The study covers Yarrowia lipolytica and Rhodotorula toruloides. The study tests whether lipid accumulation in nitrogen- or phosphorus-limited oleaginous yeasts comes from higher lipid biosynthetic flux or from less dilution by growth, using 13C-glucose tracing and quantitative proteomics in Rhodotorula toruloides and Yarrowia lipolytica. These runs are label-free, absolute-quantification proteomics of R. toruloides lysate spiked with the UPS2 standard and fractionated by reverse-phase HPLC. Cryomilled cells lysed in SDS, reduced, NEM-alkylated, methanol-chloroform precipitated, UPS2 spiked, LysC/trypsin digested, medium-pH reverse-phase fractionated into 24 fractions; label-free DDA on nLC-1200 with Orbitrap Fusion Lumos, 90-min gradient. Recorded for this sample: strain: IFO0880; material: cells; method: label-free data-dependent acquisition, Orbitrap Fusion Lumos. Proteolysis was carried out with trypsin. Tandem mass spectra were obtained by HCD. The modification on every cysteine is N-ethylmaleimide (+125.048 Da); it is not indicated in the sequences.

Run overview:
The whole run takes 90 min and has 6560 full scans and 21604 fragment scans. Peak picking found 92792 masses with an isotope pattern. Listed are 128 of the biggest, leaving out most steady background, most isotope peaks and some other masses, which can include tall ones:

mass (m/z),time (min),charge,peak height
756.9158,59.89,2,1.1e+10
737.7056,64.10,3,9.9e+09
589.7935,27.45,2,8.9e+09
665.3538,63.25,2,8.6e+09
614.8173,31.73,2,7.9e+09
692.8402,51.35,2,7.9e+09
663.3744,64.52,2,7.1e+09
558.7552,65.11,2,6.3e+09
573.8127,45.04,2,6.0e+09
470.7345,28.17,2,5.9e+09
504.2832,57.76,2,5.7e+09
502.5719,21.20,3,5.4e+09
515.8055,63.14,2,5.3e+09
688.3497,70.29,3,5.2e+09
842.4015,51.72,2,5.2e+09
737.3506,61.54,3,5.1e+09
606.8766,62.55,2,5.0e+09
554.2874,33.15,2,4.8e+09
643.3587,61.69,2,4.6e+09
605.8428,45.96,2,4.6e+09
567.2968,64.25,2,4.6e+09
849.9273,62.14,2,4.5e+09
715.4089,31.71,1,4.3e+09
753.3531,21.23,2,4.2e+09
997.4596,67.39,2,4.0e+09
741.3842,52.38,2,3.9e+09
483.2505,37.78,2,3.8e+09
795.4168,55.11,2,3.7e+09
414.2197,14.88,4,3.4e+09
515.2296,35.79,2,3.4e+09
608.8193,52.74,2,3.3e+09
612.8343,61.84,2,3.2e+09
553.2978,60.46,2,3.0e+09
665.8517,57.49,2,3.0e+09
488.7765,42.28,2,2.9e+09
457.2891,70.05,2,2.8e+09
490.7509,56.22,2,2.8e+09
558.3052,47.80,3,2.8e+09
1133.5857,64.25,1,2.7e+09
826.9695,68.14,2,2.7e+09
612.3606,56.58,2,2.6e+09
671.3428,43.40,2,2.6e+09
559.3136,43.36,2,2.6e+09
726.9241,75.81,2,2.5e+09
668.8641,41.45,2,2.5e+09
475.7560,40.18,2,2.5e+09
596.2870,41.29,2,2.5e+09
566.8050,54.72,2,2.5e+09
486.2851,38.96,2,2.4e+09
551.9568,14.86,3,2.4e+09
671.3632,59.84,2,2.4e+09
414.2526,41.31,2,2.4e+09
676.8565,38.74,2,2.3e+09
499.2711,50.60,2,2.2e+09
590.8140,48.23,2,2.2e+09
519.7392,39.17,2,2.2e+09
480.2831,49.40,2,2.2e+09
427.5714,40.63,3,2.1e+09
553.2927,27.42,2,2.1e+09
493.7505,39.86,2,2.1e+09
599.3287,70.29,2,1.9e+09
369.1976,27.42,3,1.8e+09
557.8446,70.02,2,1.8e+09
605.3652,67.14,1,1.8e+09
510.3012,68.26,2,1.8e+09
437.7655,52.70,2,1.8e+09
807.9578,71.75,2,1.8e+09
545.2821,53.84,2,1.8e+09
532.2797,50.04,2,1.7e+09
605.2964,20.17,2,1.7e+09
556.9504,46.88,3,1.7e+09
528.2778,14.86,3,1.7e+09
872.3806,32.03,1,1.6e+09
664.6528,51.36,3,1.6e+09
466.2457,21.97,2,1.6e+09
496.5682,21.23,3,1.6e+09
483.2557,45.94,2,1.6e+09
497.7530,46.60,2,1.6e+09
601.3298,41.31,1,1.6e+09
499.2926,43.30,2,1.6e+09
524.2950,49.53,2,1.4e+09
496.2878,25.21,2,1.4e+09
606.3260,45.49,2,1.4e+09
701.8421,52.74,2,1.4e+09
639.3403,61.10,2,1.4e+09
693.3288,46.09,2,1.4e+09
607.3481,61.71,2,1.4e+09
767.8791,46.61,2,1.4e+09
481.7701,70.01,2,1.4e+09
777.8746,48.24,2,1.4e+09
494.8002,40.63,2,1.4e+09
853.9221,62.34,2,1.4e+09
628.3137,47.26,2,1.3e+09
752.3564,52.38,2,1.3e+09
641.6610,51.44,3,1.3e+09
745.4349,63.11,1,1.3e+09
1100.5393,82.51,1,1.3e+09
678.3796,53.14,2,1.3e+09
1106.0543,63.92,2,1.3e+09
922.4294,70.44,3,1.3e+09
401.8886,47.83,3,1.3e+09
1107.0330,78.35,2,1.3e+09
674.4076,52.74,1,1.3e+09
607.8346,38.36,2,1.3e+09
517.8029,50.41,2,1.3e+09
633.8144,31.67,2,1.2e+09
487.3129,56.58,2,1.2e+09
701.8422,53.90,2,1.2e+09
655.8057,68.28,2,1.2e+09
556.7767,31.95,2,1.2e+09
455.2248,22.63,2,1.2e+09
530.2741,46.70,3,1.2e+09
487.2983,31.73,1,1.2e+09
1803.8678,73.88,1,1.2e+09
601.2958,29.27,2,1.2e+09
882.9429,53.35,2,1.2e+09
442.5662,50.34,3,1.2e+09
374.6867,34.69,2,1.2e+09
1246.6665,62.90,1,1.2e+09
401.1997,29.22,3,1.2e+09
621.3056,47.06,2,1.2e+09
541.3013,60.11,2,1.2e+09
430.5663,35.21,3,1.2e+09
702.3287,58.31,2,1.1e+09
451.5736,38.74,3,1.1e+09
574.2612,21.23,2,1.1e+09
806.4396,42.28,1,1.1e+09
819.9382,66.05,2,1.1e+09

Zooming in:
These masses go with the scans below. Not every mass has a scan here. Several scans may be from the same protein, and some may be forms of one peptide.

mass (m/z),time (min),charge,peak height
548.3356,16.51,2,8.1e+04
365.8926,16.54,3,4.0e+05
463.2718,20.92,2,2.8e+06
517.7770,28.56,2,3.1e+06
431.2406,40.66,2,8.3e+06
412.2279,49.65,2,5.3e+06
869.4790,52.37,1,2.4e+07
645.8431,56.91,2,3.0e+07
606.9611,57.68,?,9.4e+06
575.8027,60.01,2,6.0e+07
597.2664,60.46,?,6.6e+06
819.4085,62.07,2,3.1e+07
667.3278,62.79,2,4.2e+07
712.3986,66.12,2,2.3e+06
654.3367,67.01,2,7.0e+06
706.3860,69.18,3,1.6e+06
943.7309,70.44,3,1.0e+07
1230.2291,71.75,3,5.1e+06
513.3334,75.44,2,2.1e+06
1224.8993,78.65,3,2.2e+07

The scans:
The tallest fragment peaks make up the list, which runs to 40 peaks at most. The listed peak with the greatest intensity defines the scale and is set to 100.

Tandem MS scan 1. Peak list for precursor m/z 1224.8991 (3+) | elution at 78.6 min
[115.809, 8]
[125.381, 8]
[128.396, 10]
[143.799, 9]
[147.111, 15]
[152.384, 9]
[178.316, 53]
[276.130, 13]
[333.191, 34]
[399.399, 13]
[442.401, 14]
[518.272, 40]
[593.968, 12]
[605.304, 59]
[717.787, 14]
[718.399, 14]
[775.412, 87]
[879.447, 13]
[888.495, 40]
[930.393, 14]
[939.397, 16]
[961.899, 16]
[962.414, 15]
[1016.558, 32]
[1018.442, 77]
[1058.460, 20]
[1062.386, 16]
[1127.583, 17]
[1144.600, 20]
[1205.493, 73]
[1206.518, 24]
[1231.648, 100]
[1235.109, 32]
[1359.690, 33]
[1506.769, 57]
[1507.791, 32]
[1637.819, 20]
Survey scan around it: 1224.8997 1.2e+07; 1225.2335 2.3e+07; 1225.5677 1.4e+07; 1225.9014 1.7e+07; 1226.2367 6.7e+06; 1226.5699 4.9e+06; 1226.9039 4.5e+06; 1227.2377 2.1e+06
Match: ASDSGVFEHQM(ox)PGGQYTNLMFQSQQLGLSGQWK
How sure: 99%
From: Pyruvate carboxylase (FGENESH: predicted gene_9.320, A0A0K3CJJ9)
Ions assigned:
y11: 1231.648
y7: 775.412
b19(2+): 1018.442
b11: 1205.493
y5: 605.304
y13: 1506.769
y4: 518.272
y8: 888.495
y2: 333.191
y12: 1359.690
y9: 1016.558
y10: 1144.600
y14: 1637.819
b10: 1058.460
y10-NH3: 1127.583
b18(2+): 961.899
y1: 147.111
b9: 930.393
y6: 718.399

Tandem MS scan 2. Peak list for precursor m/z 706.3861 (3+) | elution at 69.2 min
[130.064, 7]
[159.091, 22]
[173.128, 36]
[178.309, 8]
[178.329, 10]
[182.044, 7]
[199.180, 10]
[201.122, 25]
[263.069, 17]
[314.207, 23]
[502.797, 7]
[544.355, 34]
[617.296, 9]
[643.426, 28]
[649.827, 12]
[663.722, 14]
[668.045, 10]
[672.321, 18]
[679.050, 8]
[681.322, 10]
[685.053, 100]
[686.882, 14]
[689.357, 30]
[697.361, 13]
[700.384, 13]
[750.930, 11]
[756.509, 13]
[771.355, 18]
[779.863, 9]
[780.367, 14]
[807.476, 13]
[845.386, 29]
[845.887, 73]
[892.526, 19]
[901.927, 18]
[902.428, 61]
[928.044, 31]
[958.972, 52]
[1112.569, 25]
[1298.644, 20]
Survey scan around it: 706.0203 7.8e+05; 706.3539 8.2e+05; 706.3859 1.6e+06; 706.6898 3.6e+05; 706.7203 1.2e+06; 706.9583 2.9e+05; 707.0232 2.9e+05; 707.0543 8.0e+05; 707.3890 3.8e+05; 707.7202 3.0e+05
Match: DM(ox)AGLLKPEAATM(ox)LVGALRK
How sure: 90%
From: Pyruvate carboxylase (FGENESH: predicted gene_9.320, A0A0K3CJJ9)
Ions assigned:
p-CH4SO(3+): 685.053
y5: 544.355
y18(2+): 928.044
y6: 643.426
y17(2+): 892.526
b13-H2O(2+): 672.321
b2: 263.069
y13(2+): 686.882
y7: 756.509
p-H2O(3+): 700.384
y15(2+): 807.476
y14(2+): 750.930
y19(3+): 668.045
b13(2+): 681.322
b6: 617.296
y9(2+): 502.797

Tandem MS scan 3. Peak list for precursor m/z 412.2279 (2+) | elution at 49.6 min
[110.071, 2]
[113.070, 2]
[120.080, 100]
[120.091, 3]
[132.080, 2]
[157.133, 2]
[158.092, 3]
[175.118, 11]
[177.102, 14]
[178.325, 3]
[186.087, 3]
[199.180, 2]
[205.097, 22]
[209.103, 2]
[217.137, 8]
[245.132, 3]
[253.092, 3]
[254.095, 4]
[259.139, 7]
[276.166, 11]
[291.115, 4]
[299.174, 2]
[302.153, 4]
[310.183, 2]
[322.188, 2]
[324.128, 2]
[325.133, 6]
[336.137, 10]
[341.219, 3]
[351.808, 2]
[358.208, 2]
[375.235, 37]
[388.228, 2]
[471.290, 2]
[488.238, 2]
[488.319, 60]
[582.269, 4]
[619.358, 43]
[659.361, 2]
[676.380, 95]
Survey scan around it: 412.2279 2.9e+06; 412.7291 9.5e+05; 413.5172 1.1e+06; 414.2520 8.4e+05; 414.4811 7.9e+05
Match: FGMLVTR
How sure: 99%
From: General stress protein FMN-binding split barrel domain-containing protein (AAT19DRAFT_13321, A0A2T0AE66)
Ions assigned:
Imm-F: 120.080
y6: 676.380
y4: 488.319
y5: 619.358
y3: 375.235
b2: 205.097
a2: 177.102
y1: 175.118
y2: 276.166
b3: 336.137
int. ML-CO: 217.137
y2-NH3: 259.139
int. GML: 302.153
int. ML: 245.132
y1-NH3: 158.092
y3-NH3: 358.208
y4-NH3: 471.290
y5(2+): 310.183

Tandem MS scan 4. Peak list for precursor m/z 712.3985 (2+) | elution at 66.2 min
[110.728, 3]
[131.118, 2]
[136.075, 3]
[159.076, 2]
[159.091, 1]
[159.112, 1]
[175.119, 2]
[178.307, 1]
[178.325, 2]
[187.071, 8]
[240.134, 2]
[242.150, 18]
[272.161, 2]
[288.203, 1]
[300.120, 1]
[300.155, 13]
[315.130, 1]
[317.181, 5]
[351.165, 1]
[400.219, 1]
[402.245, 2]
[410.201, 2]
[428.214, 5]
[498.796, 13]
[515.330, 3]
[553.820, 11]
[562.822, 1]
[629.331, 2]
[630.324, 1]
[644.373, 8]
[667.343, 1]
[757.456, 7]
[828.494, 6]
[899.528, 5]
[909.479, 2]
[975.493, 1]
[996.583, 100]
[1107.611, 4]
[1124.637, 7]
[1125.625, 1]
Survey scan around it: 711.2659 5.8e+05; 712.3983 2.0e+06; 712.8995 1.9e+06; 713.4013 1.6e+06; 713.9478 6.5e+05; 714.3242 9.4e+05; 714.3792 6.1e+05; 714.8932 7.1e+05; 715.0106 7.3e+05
Match: GEIQPAAIELNIR
How sure: 99%
From: GTP-binding protein (AAT19DRAFT_10118, A0A2S9ZZS8)
Ions assigned:
y9: 996.583
int. IQ: 242.150
y9(2+): 498.796
b3: 300.155
y10-H2O(2+): 553.820
y5: 644.373
b2: 187.071
y6: 757.456
y10: 1124.637
y7: 828.494
y8: 899.528
b4: 428.214
y10-NH3: 1107.611
y4: 515.330
a3: 272.161
a2: 159.076
y3: 402.245
b4-H2O: 410.201
int. PAA: 240.134
y1: 175.119
b7: 667.343
y10(2+): 562.822
a4: 400.219
y2: 288.203

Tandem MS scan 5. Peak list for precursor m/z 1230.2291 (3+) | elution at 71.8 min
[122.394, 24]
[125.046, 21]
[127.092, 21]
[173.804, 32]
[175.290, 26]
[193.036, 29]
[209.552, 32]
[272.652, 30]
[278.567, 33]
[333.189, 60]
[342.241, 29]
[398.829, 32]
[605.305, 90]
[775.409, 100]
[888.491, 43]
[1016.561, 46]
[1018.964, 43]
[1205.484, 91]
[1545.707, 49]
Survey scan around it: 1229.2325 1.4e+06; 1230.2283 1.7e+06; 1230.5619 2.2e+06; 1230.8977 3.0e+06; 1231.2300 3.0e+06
Relative to scan 1, this peptide measures about 15.99 Da heavier. Recurring here: that scan's b11, y2, y5, y7, y8 and y9.
Match: ASDSGVFEHQM(ox)PGGQYTNLM(ox)FQSQQLGLSGQWK
How sure: 60%
From: Pyruvate carboxylase (FGENESH: predicted gene_9.320, A0A0K3CJJ9), if the peptide is right
Ions assigned:
y7: 775.409
b11: 1205.484
y5: 605.305
y2: 333.189
y9: 1016.561
y8: 888.491

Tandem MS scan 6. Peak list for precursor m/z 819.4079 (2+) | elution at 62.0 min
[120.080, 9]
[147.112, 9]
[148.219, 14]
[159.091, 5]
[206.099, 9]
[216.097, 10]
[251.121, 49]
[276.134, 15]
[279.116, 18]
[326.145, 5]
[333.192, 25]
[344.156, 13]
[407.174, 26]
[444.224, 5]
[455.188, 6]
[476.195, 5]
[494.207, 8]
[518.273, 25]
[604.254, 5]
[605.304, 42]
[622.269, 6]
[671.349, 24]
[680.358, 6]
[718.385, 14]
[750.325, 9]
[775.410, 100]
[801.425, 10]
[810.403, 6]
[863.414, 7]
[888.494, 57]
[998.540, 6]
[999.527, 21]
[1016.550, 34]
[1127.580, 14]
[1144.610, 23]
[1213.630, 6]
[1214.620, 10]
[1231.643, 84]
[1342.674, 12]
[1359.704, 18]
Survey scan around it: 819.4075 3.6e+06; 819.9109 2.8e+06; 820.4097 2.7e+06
Relative to scan 1, this peptide measures about 2034.87 Da lighter. Recurring here: scan 1's y5, y6, y7, y8, y9, y10, y11 and y12.
Match: MFQSQQLGLSGQWK
How sure: 99%
From: Pyruvate carboxylase (FGENESH: predicted gene_9.320, A0A0K3CJJ9)
Ions assigned:
y7: 775.410
y11: 1231.643
y8: 888.494
a2: 251.121
y5: 605.304
y9: 1016.550
b3: 407.174
y4: 518.273
y2: 333.192
y12-H2O(2+): 671.349
y10: 1144.610
y9-NH3: 999.527
y12: 1359.704
b2: 279.116
int. FQ: 276.134
y10-NH3: 1127.580
y6: 718.385
int. QSQ: 344.156
y12-NH3: 1342.674
int. QS: 216.097
y11-NH3: 1214.620
Imm-F: 120.080
y1: 147.112
b6: 750.325
b4: 494.207
b7: 863.414
y12(2+): 680.358
y9-H2O: 998.540
y11-H2O: 1213.630
b5: 622.269
p-H2O(2+): 810.403
b5-H2O: 604.254
y3-NH3: 444.224
Imm-W: 159.091
int. QSQ-H2O: 326.145
b4-H2O: 476.195

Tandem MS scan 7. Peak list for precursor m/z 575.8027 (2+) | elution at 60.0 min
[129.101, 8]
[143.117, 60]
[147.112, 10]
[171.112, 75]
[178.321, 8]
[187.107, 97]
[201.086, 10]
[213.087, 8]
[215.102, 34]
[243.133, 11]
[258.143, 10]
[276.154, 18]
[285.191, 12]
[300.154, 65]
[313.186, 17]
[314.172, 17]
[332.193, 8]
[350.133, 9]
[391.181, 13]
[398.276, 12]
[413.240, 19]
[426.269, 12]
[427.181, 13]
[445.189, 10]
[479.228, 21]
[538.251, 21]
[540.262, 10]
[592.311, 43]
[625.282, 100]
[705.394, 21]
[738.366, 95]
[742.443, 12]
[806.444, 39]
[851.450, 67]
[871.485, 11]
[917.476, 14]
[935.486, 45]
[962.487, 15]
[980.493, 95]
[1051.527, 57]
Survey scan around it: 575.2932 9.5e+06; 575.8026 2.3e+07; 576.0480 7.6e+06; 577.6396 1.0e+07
Match: VAELISFDEK
How sure: 99%
From: BY PROTMAP: gi|472583055|gb|EMS20717.1| GTPase activating protein [Rhodosporidium toruloides NP11] gi|647396609|emb|CDR39048.1| RHTO0S04e00122g1_1 [Rhodosporidium toruloides] (FGENESH: predicted gene_9.350, A0A0K3CJN3)
Ions assigned:
y5: 625.282
y8: 980.493
y6: 738.366
b2: 171.112
y7: 851.450
b3: 300.154
a2: 143.117
y9: 1051.527
y4: 538.251
b4: 413.240
y2: 276.154
int. AEL: 314.172
y8-H2O: 962.487
y3: 391.181
int. EL: 243.133
y2-H2O: 258.143
int. AE: 201.086
y1: 147.112
int. SFD: 350.133
y1-H2O: 129.101

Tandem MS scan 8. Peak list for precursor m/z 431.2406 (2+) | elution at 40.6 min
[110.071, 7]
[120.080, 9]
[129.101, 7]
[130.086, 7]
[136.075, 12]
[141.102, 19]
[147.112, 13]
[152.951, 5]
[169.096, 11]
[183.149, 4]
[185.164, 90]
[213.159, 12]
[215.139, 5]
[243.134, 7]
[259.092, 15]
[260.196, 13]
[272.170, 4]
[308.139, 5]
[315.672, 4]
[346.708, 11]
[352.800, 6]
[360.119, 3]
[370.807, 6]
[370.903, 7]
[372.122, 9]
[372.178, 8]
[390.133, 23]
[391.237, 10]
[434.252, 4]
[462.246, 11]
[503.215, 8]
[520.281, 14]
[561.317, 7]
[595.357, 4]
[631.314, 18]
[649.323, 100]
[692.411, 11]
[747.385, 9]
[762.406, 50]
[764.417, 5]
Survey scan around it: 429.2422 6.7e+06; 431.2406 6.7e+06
Match: VIEEMIK
How sure: 98%
From: Glutamine synthetase (RHTO0S_13e04434g, A0A061BC96)
Ions assigned:
y5: 649.323
a2: 185.164
y6: 762.406
int. EEM: 390.133
y5-H2O: 631.314
int. EE: 259.092
y4: 520.281
y1: 147.112
y2: 260.196
b2: 213.159
y3: 391.237
int. EEM-H2O: 372.122
int. IEE: 372.178
int. IEEM: 503.215
int. IE: 243.134
y1-NH3: 130.086
y1-H2O: 129.101
int. IE-CO: 215.139

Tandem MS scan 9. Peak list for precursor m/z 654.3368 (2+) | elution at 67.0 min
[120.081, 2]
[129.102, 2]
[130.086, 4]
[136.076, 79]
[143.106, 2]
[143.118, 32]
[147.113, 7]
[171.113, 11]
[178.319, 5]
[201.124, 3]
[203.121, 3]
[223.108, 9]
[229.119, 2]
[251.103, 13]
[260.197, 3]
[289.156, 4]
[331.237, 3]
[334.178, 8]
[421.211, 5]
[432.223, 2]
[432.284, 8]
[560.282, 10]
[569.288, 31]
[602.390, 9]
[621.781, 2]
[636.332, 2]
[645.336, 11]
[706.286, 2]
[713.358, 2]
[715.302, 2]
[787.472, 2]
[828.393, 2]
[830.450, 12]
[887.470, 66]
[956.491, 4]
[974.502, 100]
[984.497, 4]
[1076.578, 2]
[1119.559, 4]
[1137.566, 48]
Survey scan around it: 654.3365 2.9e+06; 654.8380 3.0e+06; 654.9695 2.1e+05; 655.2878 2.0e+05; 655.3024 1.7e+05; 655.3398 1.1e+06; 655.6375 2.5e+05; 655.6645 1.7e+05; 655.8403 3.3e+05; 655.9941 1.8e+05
Match: GLYSGCGLTALK
How sure: 99%
From: RHTO0S06e08042g1_1 (RHTO0S_06e08042g, A0A061B2R3)
Ions assigned:
y9: 974.502
Imm-Y: 136.076
y8: 887.470
y10: 1137.566
a2: 143.118
y10(2+): 569.288
int. YS: 251.103
y7: 830.450
p-H2O(2+): 645.336
b2: 171.113
y10-H2O(2+): 560.282
int. YS-CO: 223.108
y6: 602.390
b3: 334.178
y4: 432.284
y1: 147.113
b4: 421.211
y10-H2O: 1119.559
y1-NH3: 130.086
y9-H2O: 956.491
y3: 331.237
y2: 260.197
y1-H2O: 129.102
b6: 706.286

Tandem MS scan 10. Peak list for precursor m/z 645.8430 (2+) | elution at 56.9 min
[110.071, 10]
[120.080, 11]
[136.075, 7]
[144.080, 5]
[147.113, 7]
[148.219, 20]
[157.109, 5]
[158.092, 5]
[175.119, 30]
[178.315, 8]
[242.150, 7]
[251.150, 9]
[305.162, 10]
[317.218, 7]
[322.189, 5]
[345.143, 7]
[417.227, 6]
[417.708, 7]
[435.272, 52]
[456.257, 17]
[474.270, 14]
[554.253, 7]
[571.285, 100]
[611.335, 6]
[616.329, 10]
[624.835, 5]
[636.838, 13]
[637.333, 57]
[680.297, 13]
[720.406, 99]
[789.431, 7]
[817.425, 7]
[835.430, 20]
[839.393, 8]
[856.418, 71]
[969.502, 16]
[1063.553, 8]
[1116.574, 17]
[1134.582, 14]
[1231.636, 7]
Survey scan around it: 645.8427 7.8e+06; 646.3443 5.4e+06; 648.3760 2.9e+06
Match: RAVEN(deam)GLDIFR
How sure: 99%
From: Pyruvate carboxylase (FGENESH: predicted gene_9.320, A0A0K3CJJ9)
Ions assigned:
b5: 571.285
y6: 720.406
b8: 856.418
p-NH3(2+): 637.333
y3: 435.272
y1: 175.119
y7: 835.430
b10: 1116.574
b4: 456.257
b9: 969.502
y10: 1134.582
p-H2O(2+): 636.838
Imm-F: 120.080
y2-NH3: 305.162
y9: 1063.553
b8-NH3: 839.393
y7-H2O: 817.425
b5-NH3: 554.253
y1-NH3: 158.092
y2: 322.189
y1-H2O: 157.109

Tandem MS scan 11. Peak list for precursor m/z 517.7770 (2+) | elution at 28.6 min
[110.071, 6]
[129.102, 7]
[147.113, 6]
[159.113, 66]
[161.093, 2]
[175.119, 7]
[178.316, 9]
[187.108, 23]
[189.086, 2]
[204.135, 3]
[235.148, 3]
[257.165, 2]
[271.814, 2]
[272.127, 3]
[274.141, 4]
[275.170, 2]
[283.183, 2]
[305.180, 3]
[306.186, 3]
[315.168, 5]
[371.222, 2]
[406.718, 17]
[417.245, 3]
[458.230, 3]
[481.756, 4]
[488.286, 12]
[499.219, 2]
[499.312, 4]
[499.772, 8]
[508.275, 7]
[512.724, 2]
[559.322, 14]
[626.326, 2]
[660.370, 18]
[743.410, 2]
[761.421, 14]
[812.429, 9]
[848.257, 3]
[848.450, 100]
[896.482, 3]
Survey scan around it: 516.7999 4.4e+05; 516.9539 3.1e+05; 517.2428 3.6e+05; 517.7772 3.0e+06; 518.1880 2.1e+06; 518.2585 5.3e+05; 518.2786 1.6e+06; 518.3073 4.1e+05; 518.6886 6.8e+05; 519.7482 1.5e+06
Match: SVSTTAALER
How sure: 99%
From: RHTO0S19e02850g1_1 (RHTO0S_19e02850g, A0A061BH70)
Ions assigned:
y8: 848.450
a2: 159.113
b2: 187.108
y6: 660.370
y5: 559.322
y7: 761.421
y4: 488.286
y1: 175.119
b3: 274.141
y3: 417.245
b5-H2O: 458.230
int. ST: 189.086
y7-H2O: 743.410
int. ST-CO: 161.093

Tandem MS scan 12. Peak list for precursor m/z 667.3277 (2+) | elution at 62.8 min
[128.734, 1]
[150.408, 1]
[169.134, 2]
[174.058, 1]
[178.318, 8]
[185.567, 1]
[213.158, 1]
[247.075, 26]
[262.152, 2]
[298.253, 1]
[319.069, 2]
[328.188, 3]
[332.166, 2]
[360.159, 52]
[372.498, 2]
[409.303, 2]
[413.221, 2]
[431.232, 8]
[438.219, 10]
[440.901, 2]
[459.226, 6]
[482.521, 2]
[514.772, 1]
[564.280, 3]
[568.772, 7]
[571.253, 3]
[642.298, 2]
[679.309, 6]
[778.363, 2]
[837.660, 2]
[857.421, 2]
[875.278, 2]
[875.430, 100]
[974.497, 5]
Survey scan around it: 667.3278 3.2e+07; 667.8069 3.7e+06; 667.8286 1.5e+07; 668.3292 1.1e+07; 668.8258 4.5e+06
Match: MDLVPVDMQASK
How sure: 99%
From: GTP-binding protein (AAT19DRAFT_10118, A0A2S9ZZS8)
Ions assigned:
y8: 875.430
b3: 360.159
b2: 247.075
y8(2+): 438.219
a4: 431.232
y6: 679.309
b4: 459.226
y9: 974.497
y5: 564.280
int. DLV: 328.188
int. PVDMQ: 571.253
a3: 332.166
y8-H2O: 857.421
int. LV: 213.158

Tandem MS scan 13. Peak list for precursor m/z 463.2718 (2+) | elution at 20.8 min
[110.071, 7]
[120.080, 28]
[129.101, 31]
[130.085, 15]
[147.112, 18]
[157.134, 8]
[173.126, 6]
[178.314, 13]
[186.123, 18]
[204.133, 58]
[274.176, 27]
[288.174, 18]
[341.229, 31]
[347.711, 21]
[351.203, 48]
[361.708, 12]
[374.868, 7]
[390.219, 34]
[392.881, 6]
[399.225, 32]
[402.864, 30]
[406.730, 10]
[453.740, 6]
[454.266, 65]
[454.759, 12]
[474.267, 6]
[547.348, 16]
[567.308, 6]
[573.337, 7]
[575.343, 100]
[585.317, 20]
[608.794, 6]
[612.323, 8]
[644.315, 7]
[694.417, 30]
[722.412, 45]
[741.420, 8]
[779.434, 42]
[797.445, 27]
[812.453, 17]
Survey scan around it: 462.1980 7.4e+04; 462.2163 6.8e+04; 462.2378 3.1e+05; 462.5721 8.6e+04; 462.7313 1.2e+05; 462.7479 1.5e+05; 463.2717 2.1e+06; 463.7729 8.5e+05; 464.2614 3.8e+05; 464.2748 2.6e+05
Match: LARPHFGK
How sure: 99%
From: GTP-binding protein (AAT19DRAFT_10118, A0A2S9ZZS8)
Ions assigned:
b5: 575.343
p-H2O(2+): 454.266
y2: 204.133
y3: 351.203
b6: 722.412
b7: 779.434
b7(2+): 390.219
b3: 341.229
y1-H2O: 129.101
a6: 694.417
Imm-F: 120.080
y5: 585.317
y2-H2O: 186.123
b5(2+): 288.174
y1: 147.112
y7: 812.453
a5: 547.348
y1-NH3: 130.085
p-NH3(2+): 454.759
b6(2+): 361.708
y7(2+): 406.730
y6: 741.420
a2: 157.134
Imm-H: 110.071

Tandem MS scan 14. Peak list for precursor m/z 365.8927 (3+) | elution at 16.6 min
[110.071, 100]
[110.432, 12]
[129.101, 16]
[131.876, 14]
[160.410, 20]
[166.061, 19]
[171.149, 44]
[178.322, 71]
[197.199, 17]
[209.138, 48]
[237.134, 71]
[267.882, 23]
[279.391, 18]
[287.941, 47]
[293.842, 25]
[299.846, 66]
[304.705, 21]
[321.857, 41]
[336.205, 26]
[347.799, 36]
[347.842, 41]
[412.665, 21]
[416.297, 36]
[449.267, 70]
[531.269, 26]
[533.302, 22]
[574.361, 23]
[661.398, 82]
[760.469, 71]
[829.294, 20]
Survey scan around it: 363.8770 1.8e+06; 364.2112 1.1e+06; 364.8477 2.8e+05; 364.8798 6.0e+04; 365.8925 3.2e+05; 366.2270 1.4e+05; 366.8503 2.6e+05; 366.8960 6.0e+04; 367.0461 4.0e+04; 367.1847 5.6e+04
Match: VVHVSGTIRK
How sure: 95%
From: Ribonuclease P/MRP protein subunit POP5 (RHTO0S_20e02322g, A0A061BHI3)
Ions assigned:
Imm-H: 110.071
y6: 661.398
y7: 760.469
y8(2+): 449.267
y8(3+): 299.846
a2: 171.149
y3: 416.297
b3: 336.205
y5: 574.361
y1-H2O: 129.101

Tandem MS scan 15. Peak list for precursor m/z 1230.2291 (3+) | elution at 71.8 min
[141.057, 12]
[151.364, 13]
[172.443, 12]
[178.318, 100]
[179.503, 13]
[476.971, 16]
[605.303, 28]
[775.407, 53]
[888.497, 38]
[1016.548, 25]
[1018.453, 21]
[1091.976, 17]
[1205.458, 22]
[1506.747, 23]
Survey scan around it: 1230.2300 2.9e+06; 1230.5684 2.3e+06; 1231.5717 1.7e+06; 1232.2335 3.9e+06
Relative to scan 1, the neutral mass is about 15.99 Da heavier. The peaks in common include that scan's b19(2+), y5, y7, y8, y9 and y13.
Match: ASDSGVFEHQM(ox)PGGQYTNLM(ox)FQSQQLGLSGQWK
How sure: 60%
From: Pyruvate carboxylase (FGENESH: predicted gene_9.320, A0A0K3CJJ9), if the peptide is right
Ions assigned:
y7: 775.407
y8: 888.497
y5: 605.303
y9: 1016.548
y13: 1506.747
b19(2+): 1018.453
b20(2+): 1091.976

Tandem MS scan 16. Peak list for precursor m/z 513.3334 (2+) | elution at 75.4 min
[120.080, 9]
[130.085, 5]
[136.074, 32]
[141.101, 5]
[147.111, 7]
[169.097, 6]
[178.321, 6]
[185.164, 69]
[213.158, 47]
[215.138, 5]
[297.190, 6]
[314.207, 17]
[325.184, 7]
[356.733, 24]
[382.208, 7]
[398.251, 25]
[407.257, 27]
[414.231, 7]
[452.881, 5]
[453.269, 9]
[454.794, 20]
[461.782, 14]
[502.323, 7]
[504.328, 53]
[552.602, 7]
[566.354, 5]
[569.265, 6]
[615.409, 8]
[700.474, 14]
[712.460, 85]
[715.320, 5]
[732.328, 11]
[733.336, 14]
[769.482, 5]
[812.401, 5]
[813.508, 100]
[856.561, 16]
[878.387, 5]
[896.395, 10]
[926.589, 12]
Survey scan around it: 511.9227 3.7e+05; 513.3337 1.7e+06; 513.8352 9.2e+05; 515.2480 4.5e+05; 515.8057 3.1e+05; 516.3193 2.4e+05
Match: VLTPIELIK
How sure: 99%
From: RHTO0S06e08042g1_1 (RHTO0S_06e08042g, A0A061B2R3)
Ions assigned:
y7: 813.508
y6: 712.460
a2: 185.164
p-H2O(2+): 504.328
b2: 213.158
y7(2+): 407.257
y7-H2O(2+): 398.251
y6(2+): 356.733
y8-H2O(2+): 454.794
b3: 314.207
y8: 926.589
int. PIEL: 453.269
y5: 615.409
y1: 147.111
y4: 502.323
y1-NH3: 130.085
int. LT: 215.138
int. PIELI: 566.354

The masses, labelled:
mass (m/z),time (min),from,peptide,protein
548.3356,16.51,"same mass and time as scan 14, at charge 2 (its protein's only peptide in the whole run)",VVHVSGTIRK,Ribonuclease P/MRP protein subunit POP5 (A0A061BHI3) (rests on one peptide)
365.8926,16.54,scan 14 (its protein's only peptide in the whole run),VVHVSGTIRK,Ribonuclease P/MRP protein subunit POP5 (A0A061BHI3) (rests on one peptide)
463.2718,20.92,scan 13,LARPHFGK,GTP-binding protein (A0A2S9ZZS8)
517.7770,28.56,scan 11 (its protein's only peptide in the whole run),SVSTTAALER,RHTO0S19e02850g1_1 (A0A061BH70) (rests on one peptide)
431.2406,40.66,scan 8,VIEEMIK,Glutamine synthetase (A0A061BC96)
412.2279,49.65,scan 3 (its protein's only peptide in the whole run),FGMLVTR,General stress protein FMN-binding split barrel domain-containing protein (A0A2T0AE66) (rests on one peptide)
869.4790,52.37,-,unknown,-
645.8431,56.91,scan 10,RAVEN(deam)GLDIFR,Pyruvate carboxylase (A0A0K3CJJ9)
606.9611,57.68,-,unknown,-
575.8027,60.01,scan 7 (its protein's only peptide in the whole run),VAELISFDEK,BY PROTMAP: gi|472583055|gb|EMS20717.1| GTPase activating protein [Rhodosporidium toruloides NP11] gi|647396609|emb|CDR39048.1| RHTO0S04e00122g1_1 [Rhodosporidium toruloides] (A0A0K3CJN3) (rests on one peptide)
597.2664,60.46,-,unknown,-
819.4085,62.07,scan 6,MFQSQQLGLSGQWK,Pyruvate carboxylase (A0A0K3CJJ9)
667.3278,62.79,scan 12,MDLVPVDMQASK,GTP-binding protein (A0A2S9ZZS8)
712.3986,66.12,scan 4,GEIQPAAIELNIR,GTP-binding protein (A0A2S9ZZS8)
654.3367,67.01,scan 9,GLYSGCGLTALK,RHTO0S06e08042g1_1 (A0A061B2R3)
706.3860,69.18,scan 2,DM(ox)AGLLKPEAATM(ox)LVGALRK,Pyruvate carboxylase (A0A0K3CJJ9)
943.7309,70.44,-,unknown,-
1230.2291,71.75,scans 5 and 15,ASDSGVFEHQM(ox)PGGQYTNLM(ox)FQSQQLGLSGQWK (uncertain),"Pyruvate carboxylase (A0A0K3CJJ9), if the peptide is right"
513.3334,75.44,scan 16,VLTPIELIK,RHTO0S06e08042g1_1 (A0A061B2R3)
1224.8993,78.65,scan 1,ASDSGVFEHQM(ox)PGGQYTNLMFQSQQLGLSGQWK,Pyruvate carboxylase (A0A0K3CJJ9)

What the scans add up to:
- Scans 1, 2, 6 and 10: 4 peptides of Pyruvate carboxylase (FGENESH: predicted gene_9.320, A0A0K3CJJ9). These scans cover residues 676-686, 754-773 and 866-898 of its 1190 residues. Scans 5 and 15 may belong here too.
- Scans 4, 12 and 13: 3 peptides of GTP-binding protein (AAT19DRAFT_10118, A0A2S9ZZS8). These scans cover residues 167-178 and 325-345 of its 353 residues.
- Scans 9 and 16: 2 peptides of RHTO0S06e08042g1_1 (RHTO0S_06e08042g, A0A061B2R3). These scans cover residues 143-151 and 324-335 of its 355 residues.